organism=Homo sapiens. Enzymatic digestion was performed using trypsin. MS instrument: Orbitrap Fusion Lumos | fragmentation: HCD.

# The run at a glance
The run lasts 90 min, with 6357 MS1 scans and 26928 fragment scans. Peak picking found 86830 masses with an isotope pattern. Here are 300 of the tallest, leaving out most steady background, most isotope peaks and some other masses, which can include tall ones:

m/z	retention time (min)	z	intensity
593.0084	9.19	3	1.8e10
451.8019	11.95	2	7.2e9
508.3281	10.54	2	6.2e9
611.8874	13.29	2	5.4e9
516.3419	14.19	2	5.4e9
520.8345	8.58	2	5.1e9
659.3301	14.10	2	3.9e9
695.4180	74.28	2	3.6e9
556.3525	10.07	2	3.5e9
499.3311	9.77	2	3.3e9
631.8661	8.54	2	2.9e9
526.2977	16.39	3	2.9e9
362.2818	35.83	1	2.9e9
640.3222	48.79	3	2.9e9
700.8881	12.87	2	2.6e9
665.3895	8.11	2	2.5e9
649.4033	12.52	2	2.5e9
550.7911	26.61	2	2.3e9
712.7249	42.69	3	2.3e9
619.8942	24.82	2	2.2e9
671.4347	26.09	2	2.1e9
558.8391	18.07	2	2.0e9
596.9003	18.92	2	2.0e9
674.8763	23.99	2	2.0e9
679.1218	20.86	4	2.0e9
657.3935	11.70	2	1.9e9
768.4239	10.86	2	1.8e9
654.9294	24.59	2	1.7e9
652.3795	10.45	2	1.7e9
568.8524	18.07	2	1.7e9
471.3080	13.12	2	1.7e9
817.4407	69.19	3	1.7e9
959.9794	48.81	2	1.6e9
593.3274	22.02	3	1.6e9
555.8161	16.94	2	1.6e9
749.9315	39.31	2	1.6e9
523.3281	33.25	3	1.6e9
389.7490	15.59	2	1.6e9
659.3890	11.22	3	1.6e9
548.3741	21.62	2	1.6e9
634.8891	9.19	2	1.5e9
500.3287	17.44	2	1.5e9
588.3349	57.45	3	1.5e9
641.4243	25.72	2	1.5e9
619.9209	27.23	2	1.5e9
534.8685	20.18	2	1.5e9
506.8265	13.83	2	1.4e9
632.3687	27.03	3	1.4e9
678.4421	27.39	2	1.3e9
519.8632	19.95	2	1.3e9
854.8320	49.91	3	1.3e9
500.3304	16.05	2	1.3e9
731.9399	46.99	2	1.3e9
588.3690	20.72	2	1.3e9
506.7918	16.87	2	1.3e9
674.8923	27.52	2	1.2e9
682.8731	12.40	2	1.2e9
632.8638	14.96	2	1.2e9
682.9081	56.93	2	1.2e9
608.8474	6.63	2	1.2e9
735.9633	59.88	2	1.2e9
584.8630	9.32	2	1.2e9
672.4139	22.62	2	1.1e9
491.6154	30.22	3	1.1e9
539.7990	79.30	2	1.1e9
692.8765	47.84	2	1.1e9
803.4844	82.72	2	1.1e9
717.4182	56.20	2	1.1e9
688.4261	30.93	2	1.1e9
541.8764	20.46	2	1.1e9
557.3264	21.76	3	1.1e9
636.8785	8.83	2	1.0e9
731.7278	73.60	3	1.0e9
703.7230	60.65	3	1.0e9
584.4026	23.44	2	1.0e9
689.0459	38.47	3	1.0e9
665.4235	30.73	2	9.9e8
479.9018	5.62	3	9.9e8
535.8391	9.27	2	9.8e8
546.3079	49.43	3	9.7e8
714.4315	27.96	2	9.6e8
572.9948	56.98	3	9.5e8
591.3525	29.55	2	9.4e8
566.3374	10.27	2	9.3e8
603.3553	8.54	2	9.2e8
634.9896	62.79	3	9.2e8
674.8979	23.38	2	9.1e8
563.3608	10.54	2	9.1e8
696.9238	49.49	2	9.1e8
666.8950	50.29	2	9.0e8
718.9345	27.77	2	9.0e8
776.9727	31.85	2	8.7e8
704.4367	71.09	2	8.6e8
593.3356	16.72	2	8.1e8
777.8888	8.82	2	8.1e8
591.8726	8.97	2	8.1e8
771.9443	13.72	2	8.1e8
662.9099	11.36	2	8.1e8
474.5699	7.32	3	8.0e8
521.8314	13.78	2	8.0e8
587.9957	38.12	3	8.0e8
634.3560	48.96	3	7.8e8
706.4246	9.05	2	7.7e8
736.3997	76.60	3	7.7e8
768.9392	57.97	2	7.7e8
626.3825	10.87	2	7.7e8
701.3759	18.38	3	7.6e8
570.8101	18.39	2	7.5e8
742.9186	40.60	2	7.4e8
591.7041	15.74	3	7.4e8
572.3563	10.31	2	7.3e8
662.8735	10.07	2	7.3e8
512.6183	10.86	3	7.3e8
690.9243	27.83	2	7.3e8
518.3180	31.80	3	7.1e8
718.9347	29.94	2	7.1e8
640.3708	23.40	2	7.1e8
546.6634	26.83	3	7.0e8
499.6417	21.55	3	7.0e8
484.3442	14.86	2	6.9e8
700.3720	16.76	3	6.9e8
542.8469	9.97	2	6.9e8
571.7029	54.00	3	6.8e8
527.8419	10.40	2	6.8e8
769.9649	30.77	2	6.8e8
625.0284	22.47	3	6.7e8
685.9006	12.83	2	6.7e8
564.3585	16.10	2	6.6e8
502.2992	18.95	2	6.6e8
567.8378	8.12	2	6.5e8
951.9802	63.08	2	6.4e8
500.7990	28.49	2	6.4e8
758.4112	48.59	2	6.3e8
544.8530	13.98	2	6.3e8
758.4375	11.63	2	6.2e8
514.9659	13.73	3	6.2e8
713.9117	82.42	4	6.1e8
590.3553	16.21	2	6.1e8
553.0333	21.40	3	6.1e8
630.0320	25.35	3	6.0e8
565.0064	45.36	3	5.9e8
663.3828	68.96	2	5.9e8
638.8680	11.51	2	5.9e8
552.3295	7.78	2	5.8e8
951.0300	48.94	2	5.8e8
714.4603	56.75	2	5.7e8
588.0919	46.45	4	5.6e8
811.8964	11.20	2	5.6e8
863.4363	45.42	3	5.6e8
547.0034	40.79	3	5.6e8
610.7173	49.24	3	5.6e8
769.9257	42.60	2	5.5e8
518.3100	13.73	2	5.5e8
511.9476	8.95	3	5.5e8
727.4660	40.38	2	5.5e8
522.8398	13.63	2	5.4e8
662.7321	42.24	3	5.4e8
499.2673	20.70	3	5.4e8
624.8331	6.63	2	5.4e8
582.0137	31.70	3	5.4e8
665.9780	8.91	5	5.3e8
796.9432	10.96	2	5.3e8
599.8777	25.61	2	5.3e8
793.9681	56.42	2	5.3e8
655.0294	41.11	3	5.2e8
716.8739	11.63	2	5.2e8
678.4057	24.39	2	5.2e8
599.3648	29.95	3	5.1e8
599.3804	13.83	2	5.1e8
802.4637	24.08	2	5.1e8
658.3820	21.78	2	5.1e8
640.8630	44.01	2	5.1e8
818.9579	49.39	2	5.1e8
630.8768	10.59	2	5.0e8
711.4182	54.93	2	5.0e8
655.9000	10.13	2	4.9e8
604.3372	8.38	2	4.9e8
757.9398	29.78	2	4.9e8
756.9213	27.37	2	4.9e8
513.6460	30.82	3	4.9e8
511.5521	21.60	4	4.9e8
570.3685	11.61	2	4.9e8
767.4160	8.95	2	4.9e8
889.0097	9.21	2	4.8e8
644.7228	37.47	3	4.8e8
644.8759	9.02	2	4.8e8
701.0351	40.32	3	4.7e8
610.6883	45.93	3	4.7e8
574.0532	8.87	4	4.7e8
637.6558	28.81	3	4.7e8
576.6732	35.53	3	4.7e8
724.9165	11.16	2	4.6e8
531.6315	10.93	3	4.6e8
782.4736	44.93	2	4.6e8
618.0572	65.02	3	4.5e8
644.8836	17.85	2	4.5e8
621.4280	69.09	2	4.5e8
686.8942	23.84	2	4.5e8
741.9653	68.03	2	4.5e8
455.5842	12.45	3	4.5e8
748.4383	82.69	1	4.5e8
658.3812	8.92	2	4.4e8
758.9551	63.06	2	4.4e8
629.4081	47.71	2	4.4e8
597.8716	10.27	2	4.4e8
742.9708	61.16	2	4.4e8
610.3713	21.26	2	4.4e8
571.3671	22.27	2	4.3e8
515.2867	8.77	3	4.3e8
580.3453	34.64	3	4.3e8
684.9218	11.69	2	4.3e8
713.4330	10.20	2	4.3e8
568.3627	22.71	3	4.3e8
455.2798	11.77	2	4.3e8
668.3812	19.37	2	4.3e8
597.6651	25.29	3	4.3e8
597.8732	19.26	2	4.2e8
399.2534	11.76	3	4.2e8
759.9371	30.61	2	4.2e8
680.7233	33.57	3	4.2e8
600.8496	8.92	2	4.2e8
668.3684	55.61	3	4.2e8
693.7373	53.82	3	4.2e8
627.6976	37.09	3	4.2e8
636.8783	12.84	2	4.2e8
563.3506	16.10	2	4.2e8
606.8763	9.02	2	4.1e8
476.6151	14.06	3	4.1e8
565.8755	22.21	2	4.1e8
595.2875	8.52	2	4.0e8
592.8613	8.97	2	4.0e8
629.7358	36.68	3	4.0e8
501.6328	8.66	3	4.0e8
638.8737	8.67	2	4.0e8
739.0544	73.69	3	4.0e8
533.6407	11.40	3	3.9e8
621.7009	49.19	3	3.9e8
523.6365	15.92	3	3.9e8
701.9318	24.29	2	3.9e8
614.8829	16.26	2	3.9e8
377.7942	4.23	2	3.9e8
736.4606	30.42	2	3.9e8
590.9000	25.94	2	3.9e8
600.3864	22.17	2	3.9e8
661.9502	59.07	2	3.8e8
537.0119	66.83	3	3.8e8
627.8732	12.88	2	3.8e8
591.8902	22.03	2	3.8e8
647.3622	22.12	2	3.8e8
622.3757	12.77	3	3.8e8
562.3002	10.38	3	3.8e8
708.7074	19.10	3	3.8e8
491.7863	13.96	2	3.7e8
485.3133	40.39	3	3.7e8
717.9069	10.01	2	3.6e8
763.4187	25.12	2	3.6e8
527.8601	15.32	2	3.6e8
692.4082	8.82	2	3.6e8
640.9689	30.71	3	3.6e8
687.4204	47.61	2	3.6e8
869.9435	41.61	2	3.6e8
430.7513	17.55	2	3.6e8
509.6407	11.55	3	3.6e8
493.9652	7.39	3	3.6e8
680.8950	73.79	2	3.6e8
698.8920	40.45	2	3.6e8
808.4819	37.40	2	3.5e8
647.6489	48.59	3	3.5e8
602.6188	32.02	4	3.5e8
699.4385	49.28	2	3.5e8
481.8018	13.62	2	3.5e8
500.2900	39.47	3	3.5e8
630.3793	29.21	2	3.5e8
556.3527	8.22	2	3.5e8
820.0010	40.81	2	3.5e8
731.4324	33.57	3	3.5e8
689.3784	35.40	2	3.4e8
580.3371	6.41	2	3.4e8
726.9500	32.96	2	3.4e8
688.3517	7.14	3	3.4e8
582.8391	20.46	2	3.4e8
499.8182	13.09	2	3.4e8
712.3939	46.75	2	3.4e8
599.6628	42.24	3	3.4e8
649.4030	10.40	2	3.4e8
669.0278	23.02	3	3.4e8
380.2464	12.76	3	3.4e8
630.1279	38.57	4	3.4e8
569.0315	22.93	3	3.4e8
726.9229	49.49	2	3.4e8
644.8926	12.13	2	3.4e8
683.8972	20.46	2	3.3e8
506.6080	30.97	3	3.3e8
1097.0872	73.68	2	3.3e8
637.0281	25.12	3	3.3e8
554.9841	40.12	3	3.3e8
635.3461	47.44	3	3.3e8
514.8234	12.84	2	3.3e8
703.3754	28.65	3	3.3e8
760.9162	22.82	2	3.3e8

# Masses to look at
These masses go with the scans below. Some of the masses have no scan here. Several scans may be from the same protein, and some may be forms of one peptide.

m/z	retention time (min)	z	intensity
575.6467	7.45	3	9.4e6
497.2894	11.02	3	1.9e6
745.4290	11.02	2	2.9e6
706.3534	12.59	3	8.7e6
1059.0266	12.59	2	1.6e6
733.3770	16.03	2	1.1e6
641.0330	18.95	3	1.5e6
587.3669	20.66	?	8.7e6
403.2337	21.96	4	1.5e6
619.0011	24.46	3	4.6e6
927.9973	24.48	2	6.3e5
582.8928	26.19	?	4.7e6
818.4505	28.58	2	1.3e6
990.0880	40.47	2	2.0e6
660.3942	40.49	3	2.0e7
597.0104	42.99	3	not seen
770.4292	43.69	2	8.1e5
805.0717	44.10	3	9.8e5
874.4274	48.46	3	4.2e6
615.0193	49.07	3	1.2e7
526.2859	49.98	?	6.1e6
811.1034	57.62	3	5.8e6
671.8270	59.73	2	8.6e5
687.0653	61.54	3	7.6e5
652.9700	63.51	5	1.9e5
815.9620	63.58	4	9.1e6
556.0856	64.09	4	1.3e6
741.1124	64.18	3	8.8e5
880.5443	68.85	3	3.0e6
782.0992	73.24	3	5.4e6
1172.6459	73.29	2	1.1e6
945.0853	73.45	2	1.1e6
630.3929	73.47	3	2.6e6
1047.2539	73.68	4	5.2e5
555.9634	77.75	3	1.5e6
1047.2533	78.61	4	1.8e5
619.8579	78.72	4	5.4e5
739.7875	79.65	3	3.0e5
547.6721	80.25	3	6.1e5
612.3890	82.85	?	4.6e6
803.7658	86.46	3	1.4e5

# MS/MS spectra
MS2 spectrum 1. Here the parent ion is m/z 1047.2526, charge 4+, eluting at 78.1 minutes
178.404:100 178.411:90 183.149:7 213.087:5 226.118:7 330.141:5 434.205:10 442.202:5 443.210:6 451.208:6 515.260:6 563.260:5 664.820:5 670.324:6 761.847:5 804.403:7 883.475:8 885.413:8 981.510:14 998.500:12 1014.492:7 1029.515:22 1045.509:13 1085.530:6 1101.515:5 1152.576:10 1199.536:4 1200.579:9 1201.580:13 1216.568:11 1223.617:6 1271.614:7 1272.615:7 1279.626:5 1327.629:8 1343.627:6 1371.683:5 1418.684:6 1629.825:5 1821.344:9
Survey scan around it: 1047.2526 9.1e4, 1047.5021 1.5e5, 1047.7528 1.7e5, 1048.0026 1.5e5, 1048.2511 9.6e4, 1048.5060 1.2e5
Peptide matches:
#1 [TMTpro]-SMM[Dioxidation]QSLSQNPDLAAQM[Oxidation]MLNNPLFAGNPQLQEQMR (20%)
#2 [TMTpro]-SMM[Dioxidation]QSLSQNPDLAAQMM[Oxidation]LNNPLFAGNPQLQEQMR (20%)
#3 another sequence or form (60%)
The site of the modification is ambiguous.
Annotated peaks, taking the likeliest candidate: y4 = 563.260, y6 = 804.403, y8 = 1029.515, y8(2+) = 515.260, y10 = 1200.579, y11 = 1271.614, y12 = 1418.684, b6 = 1014.492, b7 = 1101.515, b9 = 1343.627, y10+i = 1201.580, y11+i = 1272.615

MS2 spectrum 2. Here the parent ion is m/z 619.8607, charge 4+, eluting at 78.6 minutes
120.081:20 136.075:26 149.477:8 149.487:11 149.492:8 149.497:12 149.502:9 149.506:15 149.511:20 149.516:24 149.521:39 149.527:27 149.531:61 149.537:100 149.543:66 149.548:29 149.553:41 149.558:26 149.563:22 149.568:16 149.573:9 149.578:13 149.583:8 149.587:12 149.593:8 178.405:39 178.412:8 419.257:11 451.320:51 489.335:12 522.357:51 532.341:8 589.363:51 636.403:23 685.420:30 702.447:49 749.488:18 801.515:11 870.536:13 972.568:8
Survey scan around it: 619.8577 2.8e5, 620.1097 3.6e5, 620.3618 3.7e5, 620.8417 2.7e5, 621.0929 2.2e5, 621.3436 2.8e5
Peptide matches:
#1 [TMTpro]-NLGIVSVTSTDISSLYAK[TMTpro] (99%)
Annotated peaks: y1 = 451.320, y2 = 522.357, y3 = 685.420, y6 = 972.568, b1 = 419.257, b2 = 532.341, b3 = 589.363, b4 = 702.447, b5 = 801.515, b6-H2O = 870.536, immonium Y = 136.075

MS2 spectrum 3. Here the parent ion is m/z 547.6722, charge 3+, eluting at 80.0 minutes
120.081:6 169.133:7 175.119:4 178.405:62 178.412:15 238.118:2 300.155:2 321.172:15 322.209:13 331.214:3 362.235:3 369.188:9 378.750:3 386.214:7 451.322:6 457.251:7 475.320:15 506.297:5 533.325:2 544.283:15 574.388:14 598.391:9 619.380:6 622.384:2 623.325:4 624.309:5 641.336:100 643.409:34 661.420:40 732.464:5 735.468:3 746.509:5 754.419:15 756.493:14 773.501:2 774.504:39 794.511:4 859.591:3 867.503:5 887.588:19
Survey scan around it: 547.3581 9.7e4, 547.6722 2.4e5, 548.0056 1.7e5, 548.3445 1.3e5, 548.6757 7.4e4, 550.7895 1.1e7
Peptide matches:
#1 [TMTpro]-GLVSLLLPSAPNR (99%)
Annotated peaks: y1 = 175.119, y3 = 386.214, y4 = 457.251, y5 = 544.283, y6 = 641.336, y6(2+) = 321.172, y7 = 754.419, y8 = 867.503, b1 = 362.235, b2 = 475.320, b3 = 574.388, b4 = 661.420, b5 = 774.504, b6 = 887.588, y3-NH3 = 369.188, y6-H2O = 623.325, y6-NH3 = 624.309, b4-H2O = 643.409, b5-H2O = 756.493, a5 = 746.509, a6 = 859.591

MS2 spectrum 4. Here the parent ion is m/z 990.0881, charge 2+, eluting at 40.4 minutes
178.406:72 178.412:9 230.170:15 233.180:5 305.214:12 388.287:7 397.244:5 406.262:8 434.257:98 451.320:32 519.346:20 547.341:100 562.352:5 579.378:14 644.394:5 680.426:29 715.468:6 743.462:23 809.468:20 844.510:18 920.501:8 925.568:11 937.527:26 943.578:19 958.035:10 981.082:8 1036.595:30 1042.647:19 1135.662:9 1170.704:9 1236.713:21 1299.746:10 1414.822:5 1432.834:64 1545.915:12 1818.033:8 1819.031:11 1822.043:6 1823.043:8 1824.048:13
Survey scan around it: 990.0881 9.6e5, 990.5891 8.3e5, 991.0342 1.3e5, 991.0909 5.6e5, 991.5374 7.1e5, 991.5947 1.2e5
Peptide matches:
#1 [TMTpro]-EIPVTVVQETQK[TMTpro] (99%)
Annotated peaks: y1 = 451.320, y2 = 579.378, y3 = 680.426, y4 = 809.468, y5 = 937.527, y6 = 1036.595, y7 = 1135.662, y8 = 1236.713, y10 = 1432.834, y11 = 1545.915, b1 = 434.257, b2 = 547.341, b3 = 644.394, b4 = 743.462, b5 = 844.510, b6 = 943.578, b7 = 1042.647, b8 = 1170.704, b9 = 1299.746, y2-NH3 = 562.352, y5-NH3 = 920.501, y10-H2O = 1414.822, b6-H2O = 925.568, a1 = 406.262, a2 = 519.346, a4 = 715.468, precursor-H2O(2+) = 981.082, internal-PVTV = 397.244, tag ion = 305.214

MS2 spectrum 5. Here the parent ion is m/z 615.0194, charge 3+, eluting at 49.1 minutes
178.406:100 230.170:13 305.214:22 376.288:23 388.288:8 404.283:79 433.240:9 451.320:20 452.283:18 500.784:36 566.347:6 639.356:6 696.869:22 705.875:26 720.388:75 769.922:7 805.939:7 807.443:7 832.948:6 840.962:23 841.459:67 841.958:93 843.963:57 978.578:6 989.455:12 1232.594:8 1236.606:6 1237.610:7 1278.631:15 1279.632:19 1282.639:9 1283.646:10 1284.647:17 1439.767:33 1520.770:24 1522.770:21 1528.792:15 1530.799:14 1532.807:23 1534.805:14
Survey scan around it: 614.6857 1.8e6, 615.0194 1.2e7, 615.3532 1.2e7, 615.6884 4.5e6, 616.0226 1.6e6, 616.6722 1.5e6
Peptide matches:
#1 [TMTpro]-VPINDVLAEDK[TMTpro] with a sodium ion in place of a proton (+21.982 Da) (unlocalised) (40%)
#2 another sequence or form (60%)
Annotated peaks: y1 = 451.320, y2 = 566.347, y6 = 978.578, y10 = 1439.767, y10(2+) = 720.388, b1 = 404.283, a1 = 376.288, tag ion = 305.214

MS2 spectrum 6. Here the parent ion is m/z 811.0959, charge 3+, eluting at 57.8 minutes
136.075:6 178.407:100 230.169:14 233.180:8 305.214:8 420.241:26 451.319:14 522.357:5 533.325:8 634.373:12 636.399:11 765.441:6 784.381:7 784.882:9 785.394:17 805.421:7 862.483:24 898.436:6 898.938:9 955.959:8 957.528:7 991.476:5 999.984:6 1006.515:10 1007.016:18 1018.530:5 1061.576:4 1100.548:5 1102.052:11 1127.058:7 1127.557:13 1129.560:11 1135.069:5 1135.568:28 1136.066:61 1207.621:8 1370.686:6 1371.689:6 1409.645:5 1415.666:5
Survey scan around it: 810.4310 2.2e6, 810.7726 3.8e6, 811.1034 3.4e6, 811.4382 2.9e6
Peptide matches:
#1 [TMTpro]-DLTLDQAYSYAVENAK[TMTpro] with a sodium ion in place of a proton (+21.982 Da); the site is not settled (90%)
Annotated peaks: y1 = 451.319, y2 = 522.357, y3 = 636.399, y6 = 957.528, y8 = 1207.621, y9 = 1370.686, y11(2+) = 785.394, y15(2+) = 1006.515, b1 = 420.241, b2 = 533.325, b3 = 634.373, b5 = 862.483, b7 = 1061.576, precursor-NH3(3+) = 805.421, immonium Y = 136.075, tag ion = 305.214, y15(2+)+i = 1007.016, y9+i = 1371.689

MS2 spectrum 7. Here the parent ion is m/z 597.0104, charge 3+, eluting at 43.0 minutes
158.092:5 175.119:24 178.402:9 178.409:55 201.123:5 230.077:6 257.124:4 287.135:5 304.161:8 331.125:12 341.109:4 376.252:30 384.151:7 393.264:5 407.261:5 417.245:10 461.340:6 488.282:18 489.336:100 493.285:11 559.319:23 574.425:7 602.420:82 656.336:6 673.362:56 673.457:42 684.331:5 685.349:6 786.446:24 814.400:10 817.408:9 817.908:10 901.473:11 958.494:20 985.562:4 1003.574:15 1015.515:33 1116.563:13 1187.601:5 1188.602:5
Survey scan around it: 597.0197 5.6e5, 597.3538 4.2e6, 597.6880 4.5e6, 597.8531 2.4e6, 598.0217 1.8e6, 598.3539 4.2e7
Peptide matches:
#1 [TMTpro]-ALIATGGDINAAIER (99%)
Annotated peaks: y1 = 175.119, y2 = 304.161, y3 = 417.245, y4 = 488.282, y5 = 559.319, y6 = 673.362, y7 = 786.446, y8 = 901.473, y9 = 958.494, y10 = 1015.515, y11 = 1116.563, y12 = 1187.601, b1 = 376.252, b2 = 489.336, b3 = 602.420, b4 = 673.457, b8 = 1003.574, y1-NH3 = 158.092, y2-NH3 = 287.135, y6-NH3 = 656.336, b8-H2O = 985.562, a2 = 461.340, a3 = 574.425, internal-GGD = 230.077, internal-NAA = 257.124, internal-TGGD = 331.125, y12+i = 1188.602

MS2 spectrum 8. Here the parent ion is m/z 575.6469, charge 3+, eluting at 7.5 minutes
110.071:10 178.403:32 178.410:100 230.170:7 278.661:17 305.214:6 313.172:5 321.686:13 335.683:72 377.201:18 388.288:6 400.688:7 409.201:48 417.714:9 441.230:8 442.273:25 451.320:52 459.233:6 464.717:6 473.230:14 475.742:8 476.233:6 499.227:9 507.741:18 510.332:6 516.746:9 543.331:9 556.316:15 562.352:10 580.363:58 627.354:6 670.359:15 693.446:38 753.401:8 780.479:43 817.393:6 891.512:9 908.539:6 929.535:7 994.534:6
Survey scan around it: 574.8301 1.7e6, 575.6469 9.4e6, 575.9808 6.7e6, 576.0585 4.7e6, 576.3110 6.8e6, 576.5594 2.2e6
Peptide matches:
#1 [TMTpro]-HNNM[Oxidation]QSLEK[TMTpro] (99%)
Annotated peaks: y1 = 451.320, y2 = 580.363, y3 = 693.446, y4 = 780.479, y5 = 908.539, b1 = 442.273, b2 = 556.316, b2(2+) = 278.661, b3 = 670.359, b3(2+) = 335.683, b4 = 817.393, b4(2+) = 409.201, b5(2+) = 473.230, b6(2+) = 516.746, y2-H2O = 562.352, y5-NH3 = 891.512, b4-CH4SO = 753.401, b4-NH3(2+) = 400.688, b5-NH3(2+) = 464.717, b6-H2O(2+) = 507.741, immonium H = 110.071, tag ion = 305.214

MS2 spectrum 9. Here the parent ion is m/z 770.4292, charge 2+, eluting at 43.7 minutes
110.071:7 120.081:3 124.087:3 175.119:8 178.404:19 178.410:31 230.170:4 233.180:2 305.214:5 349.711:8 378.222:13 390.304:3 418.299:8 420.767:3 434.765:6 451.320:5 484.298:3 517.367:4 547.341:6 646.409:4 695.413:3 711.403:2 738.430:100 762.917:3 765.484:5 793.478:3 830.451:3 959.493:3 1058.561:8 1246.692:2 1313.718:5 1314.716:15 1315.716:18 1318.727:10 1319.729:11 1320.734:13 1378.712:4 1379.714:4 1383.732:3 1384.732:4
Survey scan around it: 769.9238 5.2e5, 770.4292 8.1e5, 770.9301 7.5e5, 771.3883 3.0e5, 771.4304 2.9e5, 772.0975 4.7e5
Peptide matches:
#1 [TMTpro]-LVEFM[Oxidation]ASGPIR (90%)
Annotated peaks: y1 = 175.119, b1 = 418.299, b2 = 517.367, b3 = 646.409, b4 = 793.478, y8-CH4SO = 830.451, y9-CH4SO = 959.493, y10-CH4SO = 1058.561, a1 = 390.304, a4 = 765.484, precursor-CH4SO(2+) = 738.430, immonium F = 120.081, tag ion = 305.214

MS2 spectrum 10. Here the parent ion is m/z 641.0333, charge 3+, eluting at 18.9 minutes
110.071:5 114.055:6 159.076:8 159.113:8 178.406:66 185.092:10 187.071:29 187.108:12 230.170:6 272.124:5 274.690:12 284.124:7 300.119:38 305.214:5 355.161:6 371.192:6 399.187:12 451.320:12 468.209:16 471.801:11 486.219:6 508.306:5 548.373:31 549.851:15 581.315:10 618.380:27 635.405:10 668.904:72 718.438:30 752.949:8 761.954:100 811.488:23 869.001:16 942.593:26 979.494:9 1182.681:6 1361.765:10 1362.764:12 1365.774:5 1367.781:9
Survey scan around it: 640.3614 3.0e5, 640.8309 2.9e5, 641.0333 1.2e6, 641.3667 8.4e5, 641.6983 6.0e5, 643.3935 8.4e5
Peptide matches:
#1 [Acetyl]-AADVSVTHRPPLSPK[TMTpro] (99%)
Annotated peaks: y1 = 451.320, y2 = 548.373, y2(2+) = 274.690, y3 = 635.405, y6 = 942.593, y6(2+) = 471.801, y7(2+) = 549.851, y8(2+) = 618.380, y9(2+) = 668.904, y10(2+) = 718.438, y11(2+) = 761.954, y12(2+) = 811.488, y13(2+) = 869.001, b1 = 114.055, b2 = 185.092, b3 = 300.119, b4 = 399.187, b5 = 486.219, b9 = 979.494, y11-H2O(2+) = 752.949, b5-H2O = 468.209, a3 = 272.124, a4 = 371.192, internal-AD-CO = 159.076, internal-VS-CO = 159.113, internal-AD = 187.071, internal-VS = 187.108, immonium H = 110.071, tag ion = 305.214

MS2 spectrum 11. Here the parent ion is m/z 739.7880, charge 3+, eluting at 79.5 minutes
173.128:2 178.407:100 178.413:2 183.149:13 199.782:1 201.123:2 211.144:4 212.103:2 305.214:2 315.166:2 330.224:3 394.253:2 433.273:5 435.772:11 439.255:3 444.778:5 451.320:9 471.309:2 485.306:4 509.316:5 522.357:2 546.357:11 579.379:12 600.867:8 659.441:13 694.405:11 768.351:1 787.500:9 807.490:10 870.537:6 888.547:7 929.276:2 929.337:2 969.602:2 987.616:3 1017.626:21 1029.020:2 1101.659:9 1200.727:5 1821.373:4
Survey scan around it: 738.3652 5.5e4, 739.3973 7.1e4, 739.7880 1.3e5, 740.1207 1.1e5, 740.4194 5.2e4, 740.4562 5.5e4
Peptide matches:
#1 [TMTpro]-QLLQTVNVPIIDGAK[TMTpro] (99%)
Annotated peaks: y1 = 451.320, y2 = 522.357, y3 = 579.379, y4 = 694.405, y5 = 807.490, y7 = 1017.626, y7(2+) = 509.316, b1 = 433.273, b2 = 546.357, b3 = 659.441, b4 = 787.500, b5 = 888.547, b6 = 987.616, b7 = 1101.659, b8 = 1200.727, b5-H2O = 870.537, b6-H2O = 969.602, internal-TV-CO = 173.128, internal-PI-CO = 183.149, internal-TV = 201.123, internal-PI = 211.144, internal-TVN = 315.166, internal-PIID = 439.255, tag ion = 305.214

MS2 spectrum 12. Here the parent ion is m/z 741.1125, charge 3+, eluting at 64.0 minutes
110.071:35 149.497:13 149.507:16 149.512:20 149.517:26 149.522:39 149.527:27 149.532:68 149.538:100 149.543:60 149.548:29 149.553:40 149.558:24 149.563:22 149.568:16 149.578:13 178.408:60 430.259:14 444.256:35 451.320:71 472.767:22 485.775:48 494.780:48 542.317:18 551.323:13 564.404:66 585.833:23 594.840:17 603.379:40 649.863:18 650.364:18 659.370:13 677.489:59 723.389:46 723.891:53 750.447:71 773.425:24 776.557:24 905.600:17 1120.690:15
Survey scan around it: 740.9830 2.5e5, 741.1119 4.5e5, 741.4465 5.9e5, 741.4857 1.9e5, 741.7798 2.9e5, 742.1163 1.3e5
Peptide matches:
#1 [TMTpro]-NLAFHTLSQEVLLK[TMTpro] (99%)
Annotated peaks: y1 = 451.320, y2 = 564.404, y3 = 677.489, y4 = 776.557, y5 = 905.600, y7 = 1120.690, b3 = 603.379, b4 = 750.447, b5(2+) = 444.256, b6(2+) = 494.780, b7(2+) = 551.323, b8(2+) = 594.840, b10(2+) = 723.389, b6-H2O(2+) = 485.775, b7-H2O(2+) = 542.317, b8-H2O(2+) = 585.833, b9-H2O(2+) = 649.863, immonium H = 110.071, b9-H2O(2+)+i = 650.364, b10(2+)+i = 723.891

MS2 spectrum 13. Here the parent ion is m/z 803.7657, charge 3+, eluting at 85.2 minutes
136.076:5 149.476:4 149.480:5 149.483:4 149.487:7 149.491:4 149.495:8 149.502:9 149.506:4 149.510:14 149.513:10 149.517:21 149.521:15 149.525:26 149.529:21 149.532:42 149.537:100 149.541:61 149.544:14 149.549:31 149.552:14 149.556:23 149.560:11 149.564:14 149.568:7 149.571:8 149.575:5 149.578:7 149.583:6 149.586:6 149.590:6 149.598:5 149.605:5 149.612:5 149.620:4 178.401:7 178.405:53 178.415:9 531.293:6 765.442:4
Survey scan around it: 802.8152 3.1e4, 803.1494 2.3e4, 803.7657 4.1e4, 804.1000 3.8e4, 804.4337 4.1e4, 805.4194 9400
Peptide matches:
#1 [TMTpro]-DLTLDQAYSYAVENAK[TMTpro] (60%)
#2 another sequence or form (40%)
Annotated peaks: y4 = 765.442, immonium Y = 136.076

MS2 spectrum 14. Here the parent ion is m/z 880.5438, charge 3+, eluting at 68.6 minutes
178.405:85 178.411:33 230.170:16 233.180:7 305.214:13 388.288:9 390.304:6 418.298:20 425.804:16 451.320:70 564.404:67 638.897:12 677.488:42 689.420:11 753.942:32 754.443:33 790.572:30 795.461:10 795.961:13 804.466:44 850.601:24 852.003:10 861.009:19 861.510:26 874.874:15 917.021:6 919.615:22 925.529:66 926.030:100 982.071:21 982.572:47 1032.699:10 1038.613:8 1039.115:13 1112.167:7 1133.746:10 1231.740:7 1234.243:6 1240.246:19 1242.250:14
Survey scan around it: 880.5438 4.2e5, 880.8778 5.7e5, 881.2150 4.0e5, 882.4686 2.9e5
Peptide matches:
#1 [TMTpro]-IK[TMTpro]PSQNTETLELLLK[TMTpro] (99%)
Annotated peaks: y1 = 451.320, y2 = 564.404, y3 = 677.488, y4 = 790.572, y5 = 919.615, y6 = 1032.699, y7 = 1133.746, b1 = 418.298, b2 = 850.601, b2(2+) = 425.804, b6(2+) = 638.897, b7(2+) = 689.420, b8(2+) = 753.942, b9(2+) = 804.466, b10(2+) = 861.009, b11(2+) = 925.529, b12(2+) = 982.071, b13(2+) = 1038.613, b9-H2O(2+) = 795.461, b10-H2O(2+) = 852.003, b11-NH3(2+) = 917.021, a1 = 390.304, precursor-NH3(3+) = 874.874, tag ion = 305.214, b8(2+)+i = 754.443, b9-H2O(2+)+i = 795.961, b10(2+)+i = 861.510, b11(2+)+i = 926.030, b12(2+)+i = 982.572, b13(2+)+i = 1039.115

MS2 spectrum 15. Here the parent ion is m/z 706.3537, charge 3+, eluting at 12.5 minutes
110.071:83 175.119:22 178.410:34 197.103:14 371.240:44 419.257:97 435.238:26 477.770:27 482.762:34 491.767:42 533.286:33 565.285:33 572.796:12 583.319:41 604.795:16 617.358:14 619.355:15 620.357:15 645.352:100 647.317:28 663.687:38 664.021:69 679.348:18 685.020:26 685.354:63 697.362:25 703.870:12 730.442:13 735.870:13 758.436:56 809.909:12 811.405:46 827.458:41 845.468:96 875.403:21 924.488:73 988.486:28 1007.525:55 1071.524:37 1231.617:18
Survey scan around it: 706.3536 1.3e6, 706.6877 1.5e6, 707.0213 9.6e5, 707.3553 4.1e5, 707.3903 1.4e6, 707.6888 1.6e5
Peptide matches:
#1 [TMTpro]-NPEISHM[Oxidation]LNNPDIM[Oxidation]R (99%)
Annotated peaks: y1 = 175.119, y3 = 435.238, y5 = 647.317, y7 = 875.403, y8 = 988.486, b1 = 419.257, b3 = 645.352, b4 = 758.436, b5 = 845.468, b6(2+) = 491.767, b7(2+) = 565.285, b10(2+) = 735.870, y3-CH4SO = 371.240, y5-CH4SO = 583.319, y6-CH4SO = 697.362, y7-CH4SO = 811.405, y8-CH4SO = 924.488, y9-CH4SO = 1071.524, b5-H2O = 827.458, b6-H2O(2+) = 482.762, a3 = 617.358, a4 = 730.442, precursor-CH4SO(3+) = 685.020, immonium H = 110.071, precursor-CH4SO(3+)+i = 685.354

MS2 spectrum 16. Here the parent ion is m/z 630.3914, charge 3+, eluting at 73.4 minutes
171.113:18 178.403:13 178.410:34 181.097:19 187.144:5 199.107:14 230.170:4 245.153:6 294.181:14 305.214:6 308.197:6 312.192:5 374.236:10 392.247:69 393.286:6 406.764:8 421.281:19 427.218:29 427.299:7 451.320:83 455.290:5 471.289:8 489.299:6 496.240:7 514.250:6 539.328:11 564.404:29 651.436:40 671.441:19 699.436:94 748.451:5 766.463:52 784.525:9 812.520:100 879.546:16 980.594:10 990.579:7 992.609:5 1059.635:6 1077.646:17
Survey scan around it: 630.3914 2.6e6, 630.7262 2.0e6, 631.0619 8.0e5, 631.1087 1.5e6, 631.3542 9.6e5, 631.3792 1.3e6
Peptide matches:
#1 [TMTpro]-SPPILPTLDSLK[TMTpro] (99%)
Annotated peaks: y1 = 451.320, y2 = 564.404, y3 = 651.436, y4 = 766.463, y5 = 879.546, y6 = 980.594, y7 = 1077.646, y7(2+) = 539.328, b1 = 392.247, b2 = 489.299, b4 = 699.436, b5 = 812.520, y4-H2O = 748.451, y7-H2O = 1059.635, b2-H2O = 471.289, b7-H2O = 992.609, a4 = 671.441, a5 = 784.525, internal-PT-CO = 171.113, internal-PT-H2O = 181.097, internal-PT = 199.107, internal-LPT-H2O = 294.181, internal-PPI = 308.197, internal-LPT = 312.192, internal-PPIL = 421.281, internal-PTLD = 427.218, internal-PTLDS = 514.250, tag ion = 305.214

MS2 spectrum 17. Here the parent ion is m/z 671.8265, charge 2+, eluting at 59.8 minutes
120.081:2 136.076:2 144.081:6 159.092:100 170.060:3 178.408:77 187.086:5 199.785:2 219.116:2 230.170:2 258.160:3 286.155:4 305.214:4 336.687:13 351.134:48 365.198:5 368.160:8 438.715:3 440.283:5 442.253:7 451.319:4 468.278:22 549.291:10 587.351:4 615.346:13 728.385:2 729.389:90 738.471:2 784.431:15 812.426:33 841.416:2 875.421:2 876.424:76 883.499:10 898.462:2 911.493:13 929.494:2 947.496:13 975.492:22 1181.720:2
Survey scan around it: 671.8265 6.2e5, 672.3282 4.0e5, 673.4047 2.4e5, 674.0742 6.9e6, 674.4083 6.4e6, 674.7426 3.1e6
Peptide matches:
#1 [TMTpro]-YFGGM[Oxidation]VWY (99%)
Annotated peaks: y2 = 368.160, b1 = 468.278, b2 = 615.346, b4 = 729.389, b5 = 876.424, b6 = 975.492, b5-CH4SO = 812.426, b6-CH4SO = 911.493, a1 = 440.283, a2 = 587.351, a6 = 947.496, internal-VW-CO = 258.160, internal-VW = 286.155, immonium F = 120.081, immonium Y = 136.076, immonium W = 159.092, tag ion = 305.214

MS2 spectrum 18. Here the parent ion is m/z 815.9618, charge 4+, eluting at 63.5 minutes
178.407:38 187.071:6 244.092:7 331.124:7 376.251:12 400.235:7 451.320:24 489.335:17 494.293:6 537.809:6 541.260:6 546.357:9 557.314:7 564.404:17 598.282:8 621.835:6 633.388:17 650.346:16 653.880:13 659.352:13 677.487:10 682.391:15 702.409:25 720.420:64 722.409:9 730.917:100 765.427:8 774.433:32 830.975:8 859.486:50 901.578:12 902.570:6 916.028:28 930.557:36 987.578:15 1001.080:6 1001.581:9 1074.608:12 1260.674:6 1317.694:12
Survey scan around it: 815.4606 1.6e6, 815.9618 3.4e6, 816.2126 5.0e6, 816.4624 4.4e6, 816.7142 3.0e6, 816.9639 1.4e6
Peptide matches:
#1 [TMTpro]-AIGSSPLGSGEGLLGLSPGPNGHSHLLK[TMTpro] (99%)
Annotated peaks: y1 = 451.320, y2 = 564.404, y3 = 677.487, y5 = 901.578, y9(2+) = 653.880, y10(2+) = 682.391, y11(2+) = 730.917, y12(2+) = 774.433, y13(2+) = 830.975, y14(2+) = 859.486, y15(2+) = 916.028, y17(2+) = 1001.080, b1 = 376.251, b2 = 489.335, b3 = 546.357, b4 = 633.388, b5 = 720.420, b7 = 930.557, b8 = 987.578, b9 = 1074.608, b11 = 1260.674, b12 = 1317.694, y11-NH3(2+) = 722.409, y12-H2O(2+) = 765.427, b5-H2O = 702.409, internal-GE = 187.071, internal-GEG = 244.092, internal-GSGE = 331.124, internal-PLGSGE = 541.260, y17(2+)+i = 1001.581

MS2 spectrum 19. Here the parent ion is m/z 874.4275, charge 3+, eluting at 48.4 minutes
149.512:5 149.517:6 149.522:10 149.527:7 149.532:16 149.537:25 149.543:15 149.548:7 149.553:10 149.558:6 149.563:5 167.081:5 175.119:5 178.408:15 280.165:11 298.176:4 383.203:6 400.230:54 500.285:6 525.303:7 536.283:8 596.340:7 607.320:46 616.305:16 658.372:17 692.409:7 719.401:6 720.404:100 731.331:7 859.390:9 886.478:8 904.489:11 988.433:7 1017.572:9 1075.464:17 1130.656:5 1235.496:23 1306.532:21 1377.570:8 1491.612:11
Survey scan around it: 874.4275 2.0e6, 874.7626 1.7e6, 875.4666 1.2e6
Peptide matches:
#1 [TMTpro]-C[Carbamidomethyl]AAIPSLLNAAC[Carbamidomethyl]SEQDSEPGAR (99%)
Annotated peaks: y1 = 175.119, y4 = 400.230, y6 = 616.305, y7 = 731.331, y8 = 859.390, y9 = 988.433, y10 = 1075.464, y11 = 1235.496, y12 = 1306.532, y13 = 1377.570, y14 = 1491.612, b2 = 536.283, b3 = 607.320, b4 = 720.404, b6 = 904.489, b7 = 1017.572, b8 = 1130.656, y4-NH3 = 383.203, b6-H2O = 886.478, a4 = 692.409, internal-IPS-H2O = 280.165, internal-IPS = 298.176, internal-PSLLN = 525.303, internal-PSLLNA = 596.340

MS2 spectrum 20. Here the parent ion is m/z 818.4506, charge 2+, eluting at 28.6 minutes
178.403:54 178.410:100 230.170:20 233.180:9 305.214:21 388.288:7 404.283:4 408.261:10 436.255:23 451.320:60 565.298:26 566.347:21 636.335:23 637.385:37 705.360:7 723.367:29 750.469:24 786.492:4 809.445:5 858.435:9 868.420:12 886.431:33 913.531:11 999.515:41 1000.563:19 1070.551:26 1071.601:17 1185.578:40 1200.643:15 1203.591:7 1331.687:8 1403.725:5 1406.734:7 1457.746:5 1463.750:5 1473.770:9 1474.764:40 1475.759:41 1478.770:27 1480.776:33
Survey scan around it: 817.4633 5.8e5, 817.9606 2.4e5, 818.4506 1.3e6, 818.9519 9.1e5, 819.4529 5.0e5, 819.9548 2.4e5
Peptide matches:
#1 [TMTpro]-MEASYLADK[TMTpro] (99%)
Annotated peaks: y1 = 451.320, y2 = 566.347, y3 = 637.385, y4 = 750.469, y5 = 913.531, y6 = 1000.563, y7 = 1071.601, y8 = 1200.643, b1 = 436.255, b2 = 565.298, b3 = 636.335, b4 = 723.367, b5 = 886.431, b6 = 999.515, b7 = 1070.551, b8 = 1185.578, b4-H2O = 705.360, b5-H2O = 868.420, a1 = 408.261, a5 = 858.435, precursor-H2O(2+) = 809.445, tag ion = 305.214

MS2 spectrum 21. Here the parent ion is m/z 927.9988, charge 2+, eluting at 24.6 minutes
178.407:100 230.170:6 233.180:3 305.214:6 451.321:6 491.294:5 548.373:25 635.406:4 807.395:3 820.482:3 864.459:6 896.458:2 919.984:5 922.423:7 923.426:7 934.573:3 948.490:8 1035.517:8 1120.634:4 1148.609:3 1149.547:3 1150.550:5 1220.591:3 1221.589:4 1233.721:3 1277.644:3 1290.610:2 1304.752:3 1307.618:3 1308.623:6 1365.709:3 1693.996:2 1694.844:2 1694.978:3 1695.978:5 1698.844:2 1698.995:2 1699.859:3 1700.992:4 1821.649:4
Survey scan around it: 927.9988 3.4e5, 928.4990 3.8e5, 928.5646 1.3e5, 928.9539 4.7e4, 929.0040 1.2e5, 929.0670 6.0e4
Peptide matches:
#1 [TMTpro]-WNSDDLNASPK[TMTpro] (99%)
Annotated peaks: y1 = 451.321, y2 = 548.373, y3 = 635.406, y5 = 820.482, b1 = 491.294, b4 = 807.395, b5 = 922.423, b6 = 1035.517, b7 = 1149.547, b8 = 1220.591, b9 = 1307.618, tag ion = 305.214, b5+i = 923.426, b8+i = 1221.589

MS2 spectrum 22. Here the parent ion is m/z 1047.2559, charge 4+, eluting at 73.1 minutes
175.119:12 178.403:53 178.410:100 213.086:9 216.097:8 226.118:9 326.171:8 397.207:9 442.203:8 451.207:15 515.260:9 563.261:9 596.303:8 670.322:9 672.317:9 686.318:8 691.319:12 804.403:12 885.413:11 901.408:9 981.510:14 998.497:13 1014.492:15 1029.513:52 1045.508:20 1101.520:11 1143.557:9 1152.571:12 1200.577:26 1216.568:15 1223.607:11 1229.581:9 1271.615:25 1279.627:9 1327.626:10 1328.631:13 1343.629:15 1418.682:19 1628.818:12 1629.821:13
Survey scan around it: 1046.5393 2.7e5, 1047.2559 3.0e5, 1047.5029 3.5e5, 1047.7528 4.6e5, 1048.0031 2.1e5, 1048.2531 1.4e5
Peptide matches:
#1 [TMTpro]-SMM[Dioxidation]QSLSQNPDLAAQM[Oxidation]MLNNPLFAGNPQLQEQMR (15%)
#2 [TMTpro]-SMM[Dioxidation]QSLSQNPDLAAQMM[Oxidation]LNNPLFAGNPQLQEQMR (15%)
#3 [TMTpro]-SM[Dioxidation]MQSLSQNPDLAAQM[Oxidation]MLNNPLFAGNPQLQEQMR (10%)
#4 another sequence or form (60%)
The site of the modification is ambiguous.
Annotated peaks, taking the likeliest candidate: y1 = 175.119, y4 = 563.261, y5 = 691.319, y6 = 804.403, y8 = 1029.513, y8(2+) = 515.260, y9 = 1143.557, y10 = 1200.577, y11 = 1271.615, y12 = 1418.682, y14 = 1628.818, b3 = 686.318, b5 = 901.408, b6 = 1014.492, b7 = 1101.520, b8 = 1229.581, b9 = 1343.629, internal-PD = 213.086, internal-QS = 216.097, internal-PQ = 226.118, internal-PDL = 326.171, internal-PDLA = 397.207, internal-PQLQE = 596.303, y14+i = 1629.821

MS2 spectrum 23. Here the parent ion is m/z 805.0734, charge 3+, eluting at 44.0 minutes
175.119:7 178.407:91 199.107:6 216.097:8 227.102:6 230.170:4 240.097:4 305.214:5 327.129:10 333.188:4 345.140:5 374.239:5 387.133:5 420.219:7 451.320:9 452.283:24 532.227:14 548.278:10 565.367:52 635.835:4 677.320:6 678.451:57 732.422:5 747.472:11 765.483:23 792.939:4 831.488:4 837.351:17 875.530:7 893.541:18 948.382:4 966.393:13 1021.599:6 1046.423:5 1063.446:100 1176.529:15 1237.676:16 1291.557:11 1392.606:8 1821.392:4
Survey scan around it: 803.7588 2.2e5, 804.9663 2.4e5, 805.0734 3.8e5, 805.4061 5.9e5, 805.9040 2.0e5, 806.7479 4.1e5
Peptide matches:
#1 [TMTpro]-FLLSQQTDLPEC[Carbamidomethyl]EQSSAR (99%)
Annotated peaks: y1 = 175.119, y3 = 333.188, y4 = 420.219, y5 = 548.278, y6 = 677.320, y7 = 837.351, y8 = 966.393, y9 = 1063.446, y9(2+) = 532.227, y10 = 1176.529, y11 = 1291.557, y12 = 1392.606, b1 = 452.283, b2 = 565.367, b3 = 678.451, b4 = 765.483, b5 = 893.541, b6 = 1021.599, b8 = 1237.676, y8-H2O = 948.382, y9-NH3 = 1046.423, b4-H2O = 747.472, b5-H2O = 875.530, internal-PE-CO = 199.107, internal-SQ = 216.097, internal-PE = 227.102, internal-QTD-H2O = 327.129, internal-QTD = 345.140, internal-PEC[Carbamidomethyl] = 387.133, tag ion = 305.214

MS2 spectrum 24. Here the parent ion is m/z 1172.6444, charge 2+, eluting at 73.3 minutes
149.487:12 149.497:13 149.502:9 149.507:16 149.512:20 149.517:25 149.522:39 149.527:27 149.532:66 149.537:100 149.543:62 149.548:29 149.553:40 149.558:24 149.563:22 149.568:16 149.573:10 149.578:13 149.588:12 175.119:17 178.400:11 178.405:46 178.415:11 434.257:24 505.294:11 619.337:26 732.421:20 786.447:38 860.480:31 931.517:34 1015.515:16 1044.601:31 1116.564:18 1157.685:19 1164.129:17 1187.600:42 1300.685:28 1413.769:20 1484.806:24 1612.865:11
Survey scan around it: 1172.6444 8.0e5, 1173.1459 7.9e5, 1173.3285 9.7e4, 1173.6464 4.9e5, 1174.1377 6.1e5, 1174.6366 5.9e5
Compared with scan 7, this peptide measures about 555.26 Da heavier. The peaks in common include that scan's y1, y7, y10, y11 and y12. Shifted by that mass: that scan's b1 to 931.517 (b6 here), b2 to 1044.601 (b7 here), b3 to 1157.685 (b8 here).
Peptide matches:
#1 [TMTpro]-EANLQALIATGGDINAAIER (99%)
Annotated peaks: y1 = 175.119, y7 = 786.447, y10 = 1015.515, y11 = 1116.564, y12 = 1187.600, y13 = 1300.685, y14 = 1413.769, y15 = 1484.806, y16 = 1612.865, b1 = 434.257, b2 = 505.294, b3 = 619.337, b4 = 732.421, b5 = 860.480, b6 = 931.517, b7 = 1044.601, b8 = 1157.685, precursor-NH3(2+) = 1164.129

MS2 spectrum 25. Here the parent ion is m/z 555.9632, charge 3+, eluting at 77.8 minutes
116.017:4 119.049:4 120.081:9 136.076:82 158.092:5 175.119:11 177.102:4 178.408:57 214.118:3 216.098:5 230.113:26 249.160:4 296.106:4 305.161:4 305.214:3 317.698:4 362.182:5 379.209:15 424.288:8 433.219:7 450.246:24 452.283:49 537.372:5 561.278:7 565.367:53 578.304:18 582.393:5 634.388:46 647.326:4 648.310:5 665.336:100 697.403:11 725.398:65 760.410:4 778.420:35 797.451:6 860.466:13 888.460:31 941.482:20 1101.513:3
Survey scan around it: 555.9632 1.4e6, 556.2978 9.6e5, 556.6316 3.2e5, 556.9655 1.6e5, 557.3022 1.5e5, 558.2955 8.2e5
Peptide matches:
#1 [TMTpro]-FLC[Carbamidomethyl]YLSQAGFR (99%)
Annotated peaks: y1 = 175.119, y3 = 379.209, y4 = 450.246, y5 = 578.304, y6 = 665.336, y7 = 778.420, y8 = 941.482, y9 = 1101.513, b1 = 452.283, b2 = 565.367, b3 = 725.398, b4 = 888.460, y1-NH3 = 158.092, y2-NH3 = 305.161, y3-NH3 = 362.182, y4-NH3 = 433.219, y5-NH3 = 561.278, y6-H2O = 647.326, y6-NH3 = 648.310, y7-H2O = 760.410, a1 = 424.288, a2 = 537.372, a3 = 697.403, a4 = 860.466, internal-SQ = 216.098, immonium F = 120.081, immonium Y = 136.076, tag ion = 305.214

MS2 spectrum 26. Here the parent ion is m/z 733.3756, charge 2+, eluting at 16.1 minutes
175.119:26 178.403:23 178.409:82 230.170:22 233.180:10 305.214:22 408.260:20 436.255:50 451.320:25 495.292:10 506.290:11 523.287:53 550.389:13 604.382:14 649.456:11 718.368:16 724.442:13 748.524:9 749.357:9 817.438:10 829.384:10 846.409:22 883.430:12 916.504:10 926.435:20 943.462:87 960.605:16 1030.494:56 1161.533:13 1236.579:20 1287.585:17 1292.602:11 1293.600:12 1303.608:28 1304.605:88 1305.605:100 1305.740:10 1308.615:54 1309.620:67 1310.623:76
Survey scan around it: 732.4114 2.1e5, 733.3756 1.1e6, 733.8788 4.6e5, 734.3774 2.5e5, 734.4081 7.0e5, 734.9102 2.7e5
Peptide matches:
#1 [TMTpro]-MSPPPSGFGER (99%)
Annotated peaks: y1 = 175.119, y7 = 749.357, y8 = 846.409, y9 = 943.462, y10 = 1030.494, b1 = 436.255, b2 = 523.287, y8-NH3 = 829.384, y9-NH3 = 926.435, a1 = 408.260, a2 = 495.292, tag ion = 305.214

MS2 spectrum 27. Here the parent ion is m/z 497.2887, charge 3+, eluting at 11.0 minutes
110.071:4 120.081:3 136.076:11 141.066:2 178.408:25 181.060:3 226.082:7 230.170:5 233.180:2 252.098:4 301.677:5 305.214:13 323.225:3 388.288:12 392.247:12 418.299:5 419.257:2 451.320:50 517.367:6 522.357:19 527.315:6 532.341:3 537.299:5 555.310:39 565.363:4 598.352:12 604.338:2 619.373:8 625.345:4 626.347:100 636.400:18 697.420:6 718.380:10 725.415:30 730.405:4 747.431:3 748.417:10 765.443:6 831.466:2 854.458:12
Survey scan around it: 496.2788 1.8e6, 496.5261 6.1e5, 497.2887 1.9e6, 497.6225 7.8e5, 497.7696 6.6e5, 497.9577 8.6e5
Compared with scan 6, this peptide measures about 941.42 Da lighter. Shared peaks include that scan's y1, y2 and y3.
Peptide matches:
#1 [TMTpro]-SYAVENAK[TMTpro] (99%)
Annotated peaks: y1 = 451.320, y2 = 522.357, y3 = 636.400, y4 = 765.443, b1 = 392.247, b2 = 555.310, b3 = 626.347, b4 = 725.415, b5 = 854.458, y3-NH3 = 619.373, y4-H2O = 747.431, y4-NH3 = 748.417, b2-H2O = 537.299, a2 = 527.315, a3 = 598.352, a4 = 697.420, immonium Y = 136.076, tag ion = 305.214

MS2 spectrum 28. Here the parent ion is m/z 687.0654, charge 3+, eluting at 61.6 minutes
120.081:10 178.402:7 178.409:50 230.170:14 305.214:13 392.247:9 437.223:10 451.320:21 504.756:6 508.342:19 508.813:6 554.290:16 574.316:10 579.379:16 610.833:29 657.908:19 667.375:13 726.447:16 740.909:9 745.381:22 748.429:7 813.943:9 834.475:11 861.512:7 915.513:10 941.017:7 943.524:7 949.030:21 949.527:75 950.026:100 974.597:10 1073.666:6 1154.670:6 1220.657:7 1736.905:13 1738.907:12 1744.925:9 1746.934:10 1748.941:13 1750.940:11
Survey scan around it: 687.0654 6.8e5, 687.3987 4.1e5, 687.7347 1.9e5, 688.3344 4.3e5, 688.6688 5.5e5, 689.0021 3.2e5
Peptide matches: no reliable match

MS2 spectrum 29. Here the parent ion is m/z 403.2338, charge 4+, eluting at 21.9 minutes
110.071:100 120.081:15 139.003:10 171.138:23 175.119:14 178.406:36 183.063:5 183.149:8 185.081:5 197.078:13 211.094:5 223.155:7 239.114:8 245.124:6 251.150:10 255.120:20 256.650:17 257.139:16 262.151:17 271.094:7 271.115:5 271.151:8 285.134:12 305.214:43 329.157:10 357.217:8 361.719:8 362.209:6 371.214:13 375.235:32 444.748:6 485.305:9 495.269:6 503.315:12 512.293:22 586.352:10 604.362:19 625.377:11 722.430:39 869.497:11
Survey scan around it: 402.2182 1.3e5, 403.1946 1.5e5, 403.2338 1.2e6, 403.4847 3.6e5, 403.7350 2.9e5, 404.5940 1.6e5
Peptide matches:
#1 [TMTpro]-PTTHFPLHLSR (99%)
Annotated peaks: y1 = 175.119, y2 = 262.151, y3 = 375.235, y4 = 512.293, y4(2+) = 256.650, y5 = 625.377, y6 = 722.430, y6(2+) = 361.719, y7 = 869.497, b2 = 503.315, b3 = 604.362, b4(2+) = 371.214, b5(2+) = 444.748, y2-NH3 = 245.124, y4-NH3 = 495.269, b2-H2O = 485.305, b3-H2O = 586.352, b4-H2O(2+) = 362.209, internal-LH-CO = 223.155, internal-TH = 239.114, internal-LH = 251.150, internal-HF-CO = 257.139, internal-HF = 285.134, immonium H = 110.071, immonium F = 120.081, tag ion = 305.214

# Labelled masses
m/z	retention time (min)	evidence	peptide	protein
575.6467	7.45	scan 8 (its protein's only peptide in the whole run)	[TMTpro]-HNNM[Oxidation]QSLEK[TMTpro]	SPTLC2 (rests on one peptide)
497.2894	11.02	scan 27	[TMTpro]-SYAVENAK[TMTpro]	WARS1
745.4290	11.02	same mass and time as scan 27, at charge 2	[TMTpro]-SYAVENAK[TMTpro]	WARS1
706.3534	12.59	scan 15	[TMTpro]-NPEISHM[Oxidation]LNNPDIM[Oxidation]R	UBQLN1
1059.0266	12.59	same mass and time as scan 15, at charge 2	[TMTpro]-NPEISHM[Oxidation]LNNPDIM[Oxidation]R	UBQLN1
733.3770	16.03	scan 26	[TMTpro]-MSPPPSGFGER	RAVER1
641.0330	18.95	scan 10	[Acetyl]-AADVSVTHRPPLSPK[TMTpro]	RAVER1 (or a close relative)
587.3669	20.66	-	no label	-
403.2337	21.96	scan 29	[TMTpro]-PTTHFPLHLSR	SENP1
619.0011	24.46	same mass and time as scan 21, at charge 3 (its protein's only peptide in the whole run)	[TMTpro]-WNSDDLNASPK[TMTpro]	TTI1 (rests on one peptide)
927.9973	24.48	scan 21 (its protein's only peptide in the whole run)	[TMTpro]-WNSDDLNASPK[TMTpro]	TTI1 (rests on one peptide)
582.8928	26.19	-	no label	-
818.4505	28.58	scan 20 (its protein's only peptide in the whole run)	[TMTpro]-MEASYLADK[TMTpro]	GCC1 (rests on one peptide)
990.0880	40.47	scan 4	[TMTpro]-EIPVTVVQETQK[TMTpro]	SENP1
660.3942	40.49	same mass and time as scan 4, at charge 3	[TMTpro]-EIPVTVVQETQK[TMTpro]	SENP1
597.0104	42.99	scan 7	[TMTpro]-ALIATGGDINAAIER	UBQLN1 (or a close relative)
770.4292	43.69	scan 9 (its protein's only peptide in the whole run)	[TMTpro]-LVEFM[Oxidation]ASGPIR	NME6 (rests on one peptide)
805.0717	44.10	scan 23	[TMTpro]-FLLSQQTDLPEC[Carbamidomethyl]EQSSAR	TCF25
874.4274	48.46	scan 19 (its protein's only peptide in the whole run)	[TMTpro]-C[Carbamidomethyl]AAIPSLLNAAC[Carbamidomethyl]SEQDSEPGAR	MED12 (rests on one peptide)
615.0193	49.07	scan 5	[TMTpro]-VPINDVLAEDK[TMTpro] with a sodium ion in place of a proton (+21.982 Da); the site is not settled (only a guess)	MRPS22, if the peptide is right
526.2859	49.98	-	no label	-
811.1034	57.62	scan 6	[TMTpro]-DLTLDQAYSYAVENAK[TMTpro] with a sodium ion in place of a proton (+21.982 Da); the site is not settled	WARS1
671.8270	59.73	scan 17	[TMTpro]-YFGGM[Oxidation]VWY	MRPS22
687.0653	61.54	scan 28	no label	-
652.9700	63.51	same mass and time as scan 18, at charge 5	[TMTpro]-AIGSSPLGSGEGLLGLSPGPNGHSHLLK[TMTpro]	RAVER1 (or a close relative)
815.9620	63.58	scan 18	[TMTpro]-AIGSSPLGSGEGLLGLSPGPNGHSHLLK[TMTpro]	RAVER1 (or a close relative)
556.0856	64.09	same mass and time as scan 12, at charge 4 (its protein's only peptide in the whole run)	[TMTpro]-NLAFHTLSQEVLLK[TMTpro]	ARMH3 (rests on one peptide)
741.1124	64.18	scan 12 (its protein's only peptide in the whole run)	[TMTpro]-NLAFHTLSQEVLLK[TMTpro]	ARMH3 (rests on one peptide)
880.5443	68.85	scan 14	[TMTpro]-IK[TMTpro]PSQNTETLELLLK[TMTpro]	MTPAP
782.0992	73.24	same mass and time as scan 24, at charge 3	[TMTpro]-EANLQALIATGGDINAAIER	UBQLN1 (or a close relative)
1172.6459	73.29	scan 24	[TMTpro]-EANLQALIATGGDINAAIER	UBQLN1 (or a close relative)
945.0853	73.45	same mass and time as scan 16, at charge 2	[TMTpro]-SPPILPTLDSLK[TMTpro]	MTPAP
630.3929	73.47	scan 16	[TMTpro]-SPPILPTLDSLK[TMTpro]	MTPAP
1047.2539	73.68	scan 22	[TMTpro]-SMM[Dioxidation]QSLSQNPDLAAQM[Oxidation]MLNNPLFAGNPQLQEQMR (only a guess)	UBQLN1, if the peptide is right
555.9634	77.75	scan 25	[TMTpro]-FLC[Carbamidomethyl]YLSQAGFR	TRMT1L
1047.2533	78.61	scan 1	[TMTpro]-SMM[Dioxidation]QSLSQNPDLAAQM[Oxidation]MLNNPLFAGNPQLQEQMR (only a guess)	UBQLN1, if the peptide is right
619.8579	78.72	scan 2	[TMTpro]-NLGIVSVTSTDISSLYAK[TMTpro]	TRMT1L
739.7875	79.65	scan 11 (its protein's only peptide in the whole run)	[TMTpro]-QLLQTVNVPIIDGAK[TMTpro]	AKAP12 (rests on one peptide)
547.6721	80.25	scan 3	[TMTpro]-GLVSLLLPSAPNR	MTPAP
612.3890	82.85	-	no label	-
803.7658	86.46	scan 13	[TMTpro]-DLTLDQAYSYAVENAK[TMTpro] (uncertain)	WARS1, if the peptide is right

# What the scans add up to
- Scans 2 and 25: 2 peptides of tRNA (guanine(27)-N(2))-dimethyltransferase (TRMT1L, Q7Z2T5). These scans cover residues 391-408 and 654-664 of its 733 residues.
- Scans 3, 14 and 16: 3 peptides of Poly(A) RNA polymerase, mitochondrial (MTPAP, Q9NVV4). These scans cover residues 392-403, 428-442 and 526-538 of its 582 residues.
- Scans 4 and 29: 2 peptides of Sentrin-specific protease 1 (SENP1, Q9P0U3). These scans cover residues 211-221 and 397-408 of its 644 residues.
- Scans 6 and 27: 2 peptides of Tryptophan--tRNA ligase, cytoplasmic (WARS1, P23381). These scans cover residues 205-220 of its 471 residues. Scan 13 may belong here too.
- Scans 7, 15 and 24: 3 peptides of Ubiquilin-1 (UBQLN1, Q9UMX0). These scans cover residues 222-236 and 563-582 of its 589 residues. 2 of the peptides could also come from a close relative. Scans 1 and 22 may belong here too.
- Scans 10, 18 and 26: 3 peptides of Isoform 2 of Ribonucleoprotein PTB-binding 1 (RAVER1, Q8IY67-2). These scans cover residues 2-16, 616-626 and 664-691 of its 739 residues. 2 of the peptides could also come from a close relative.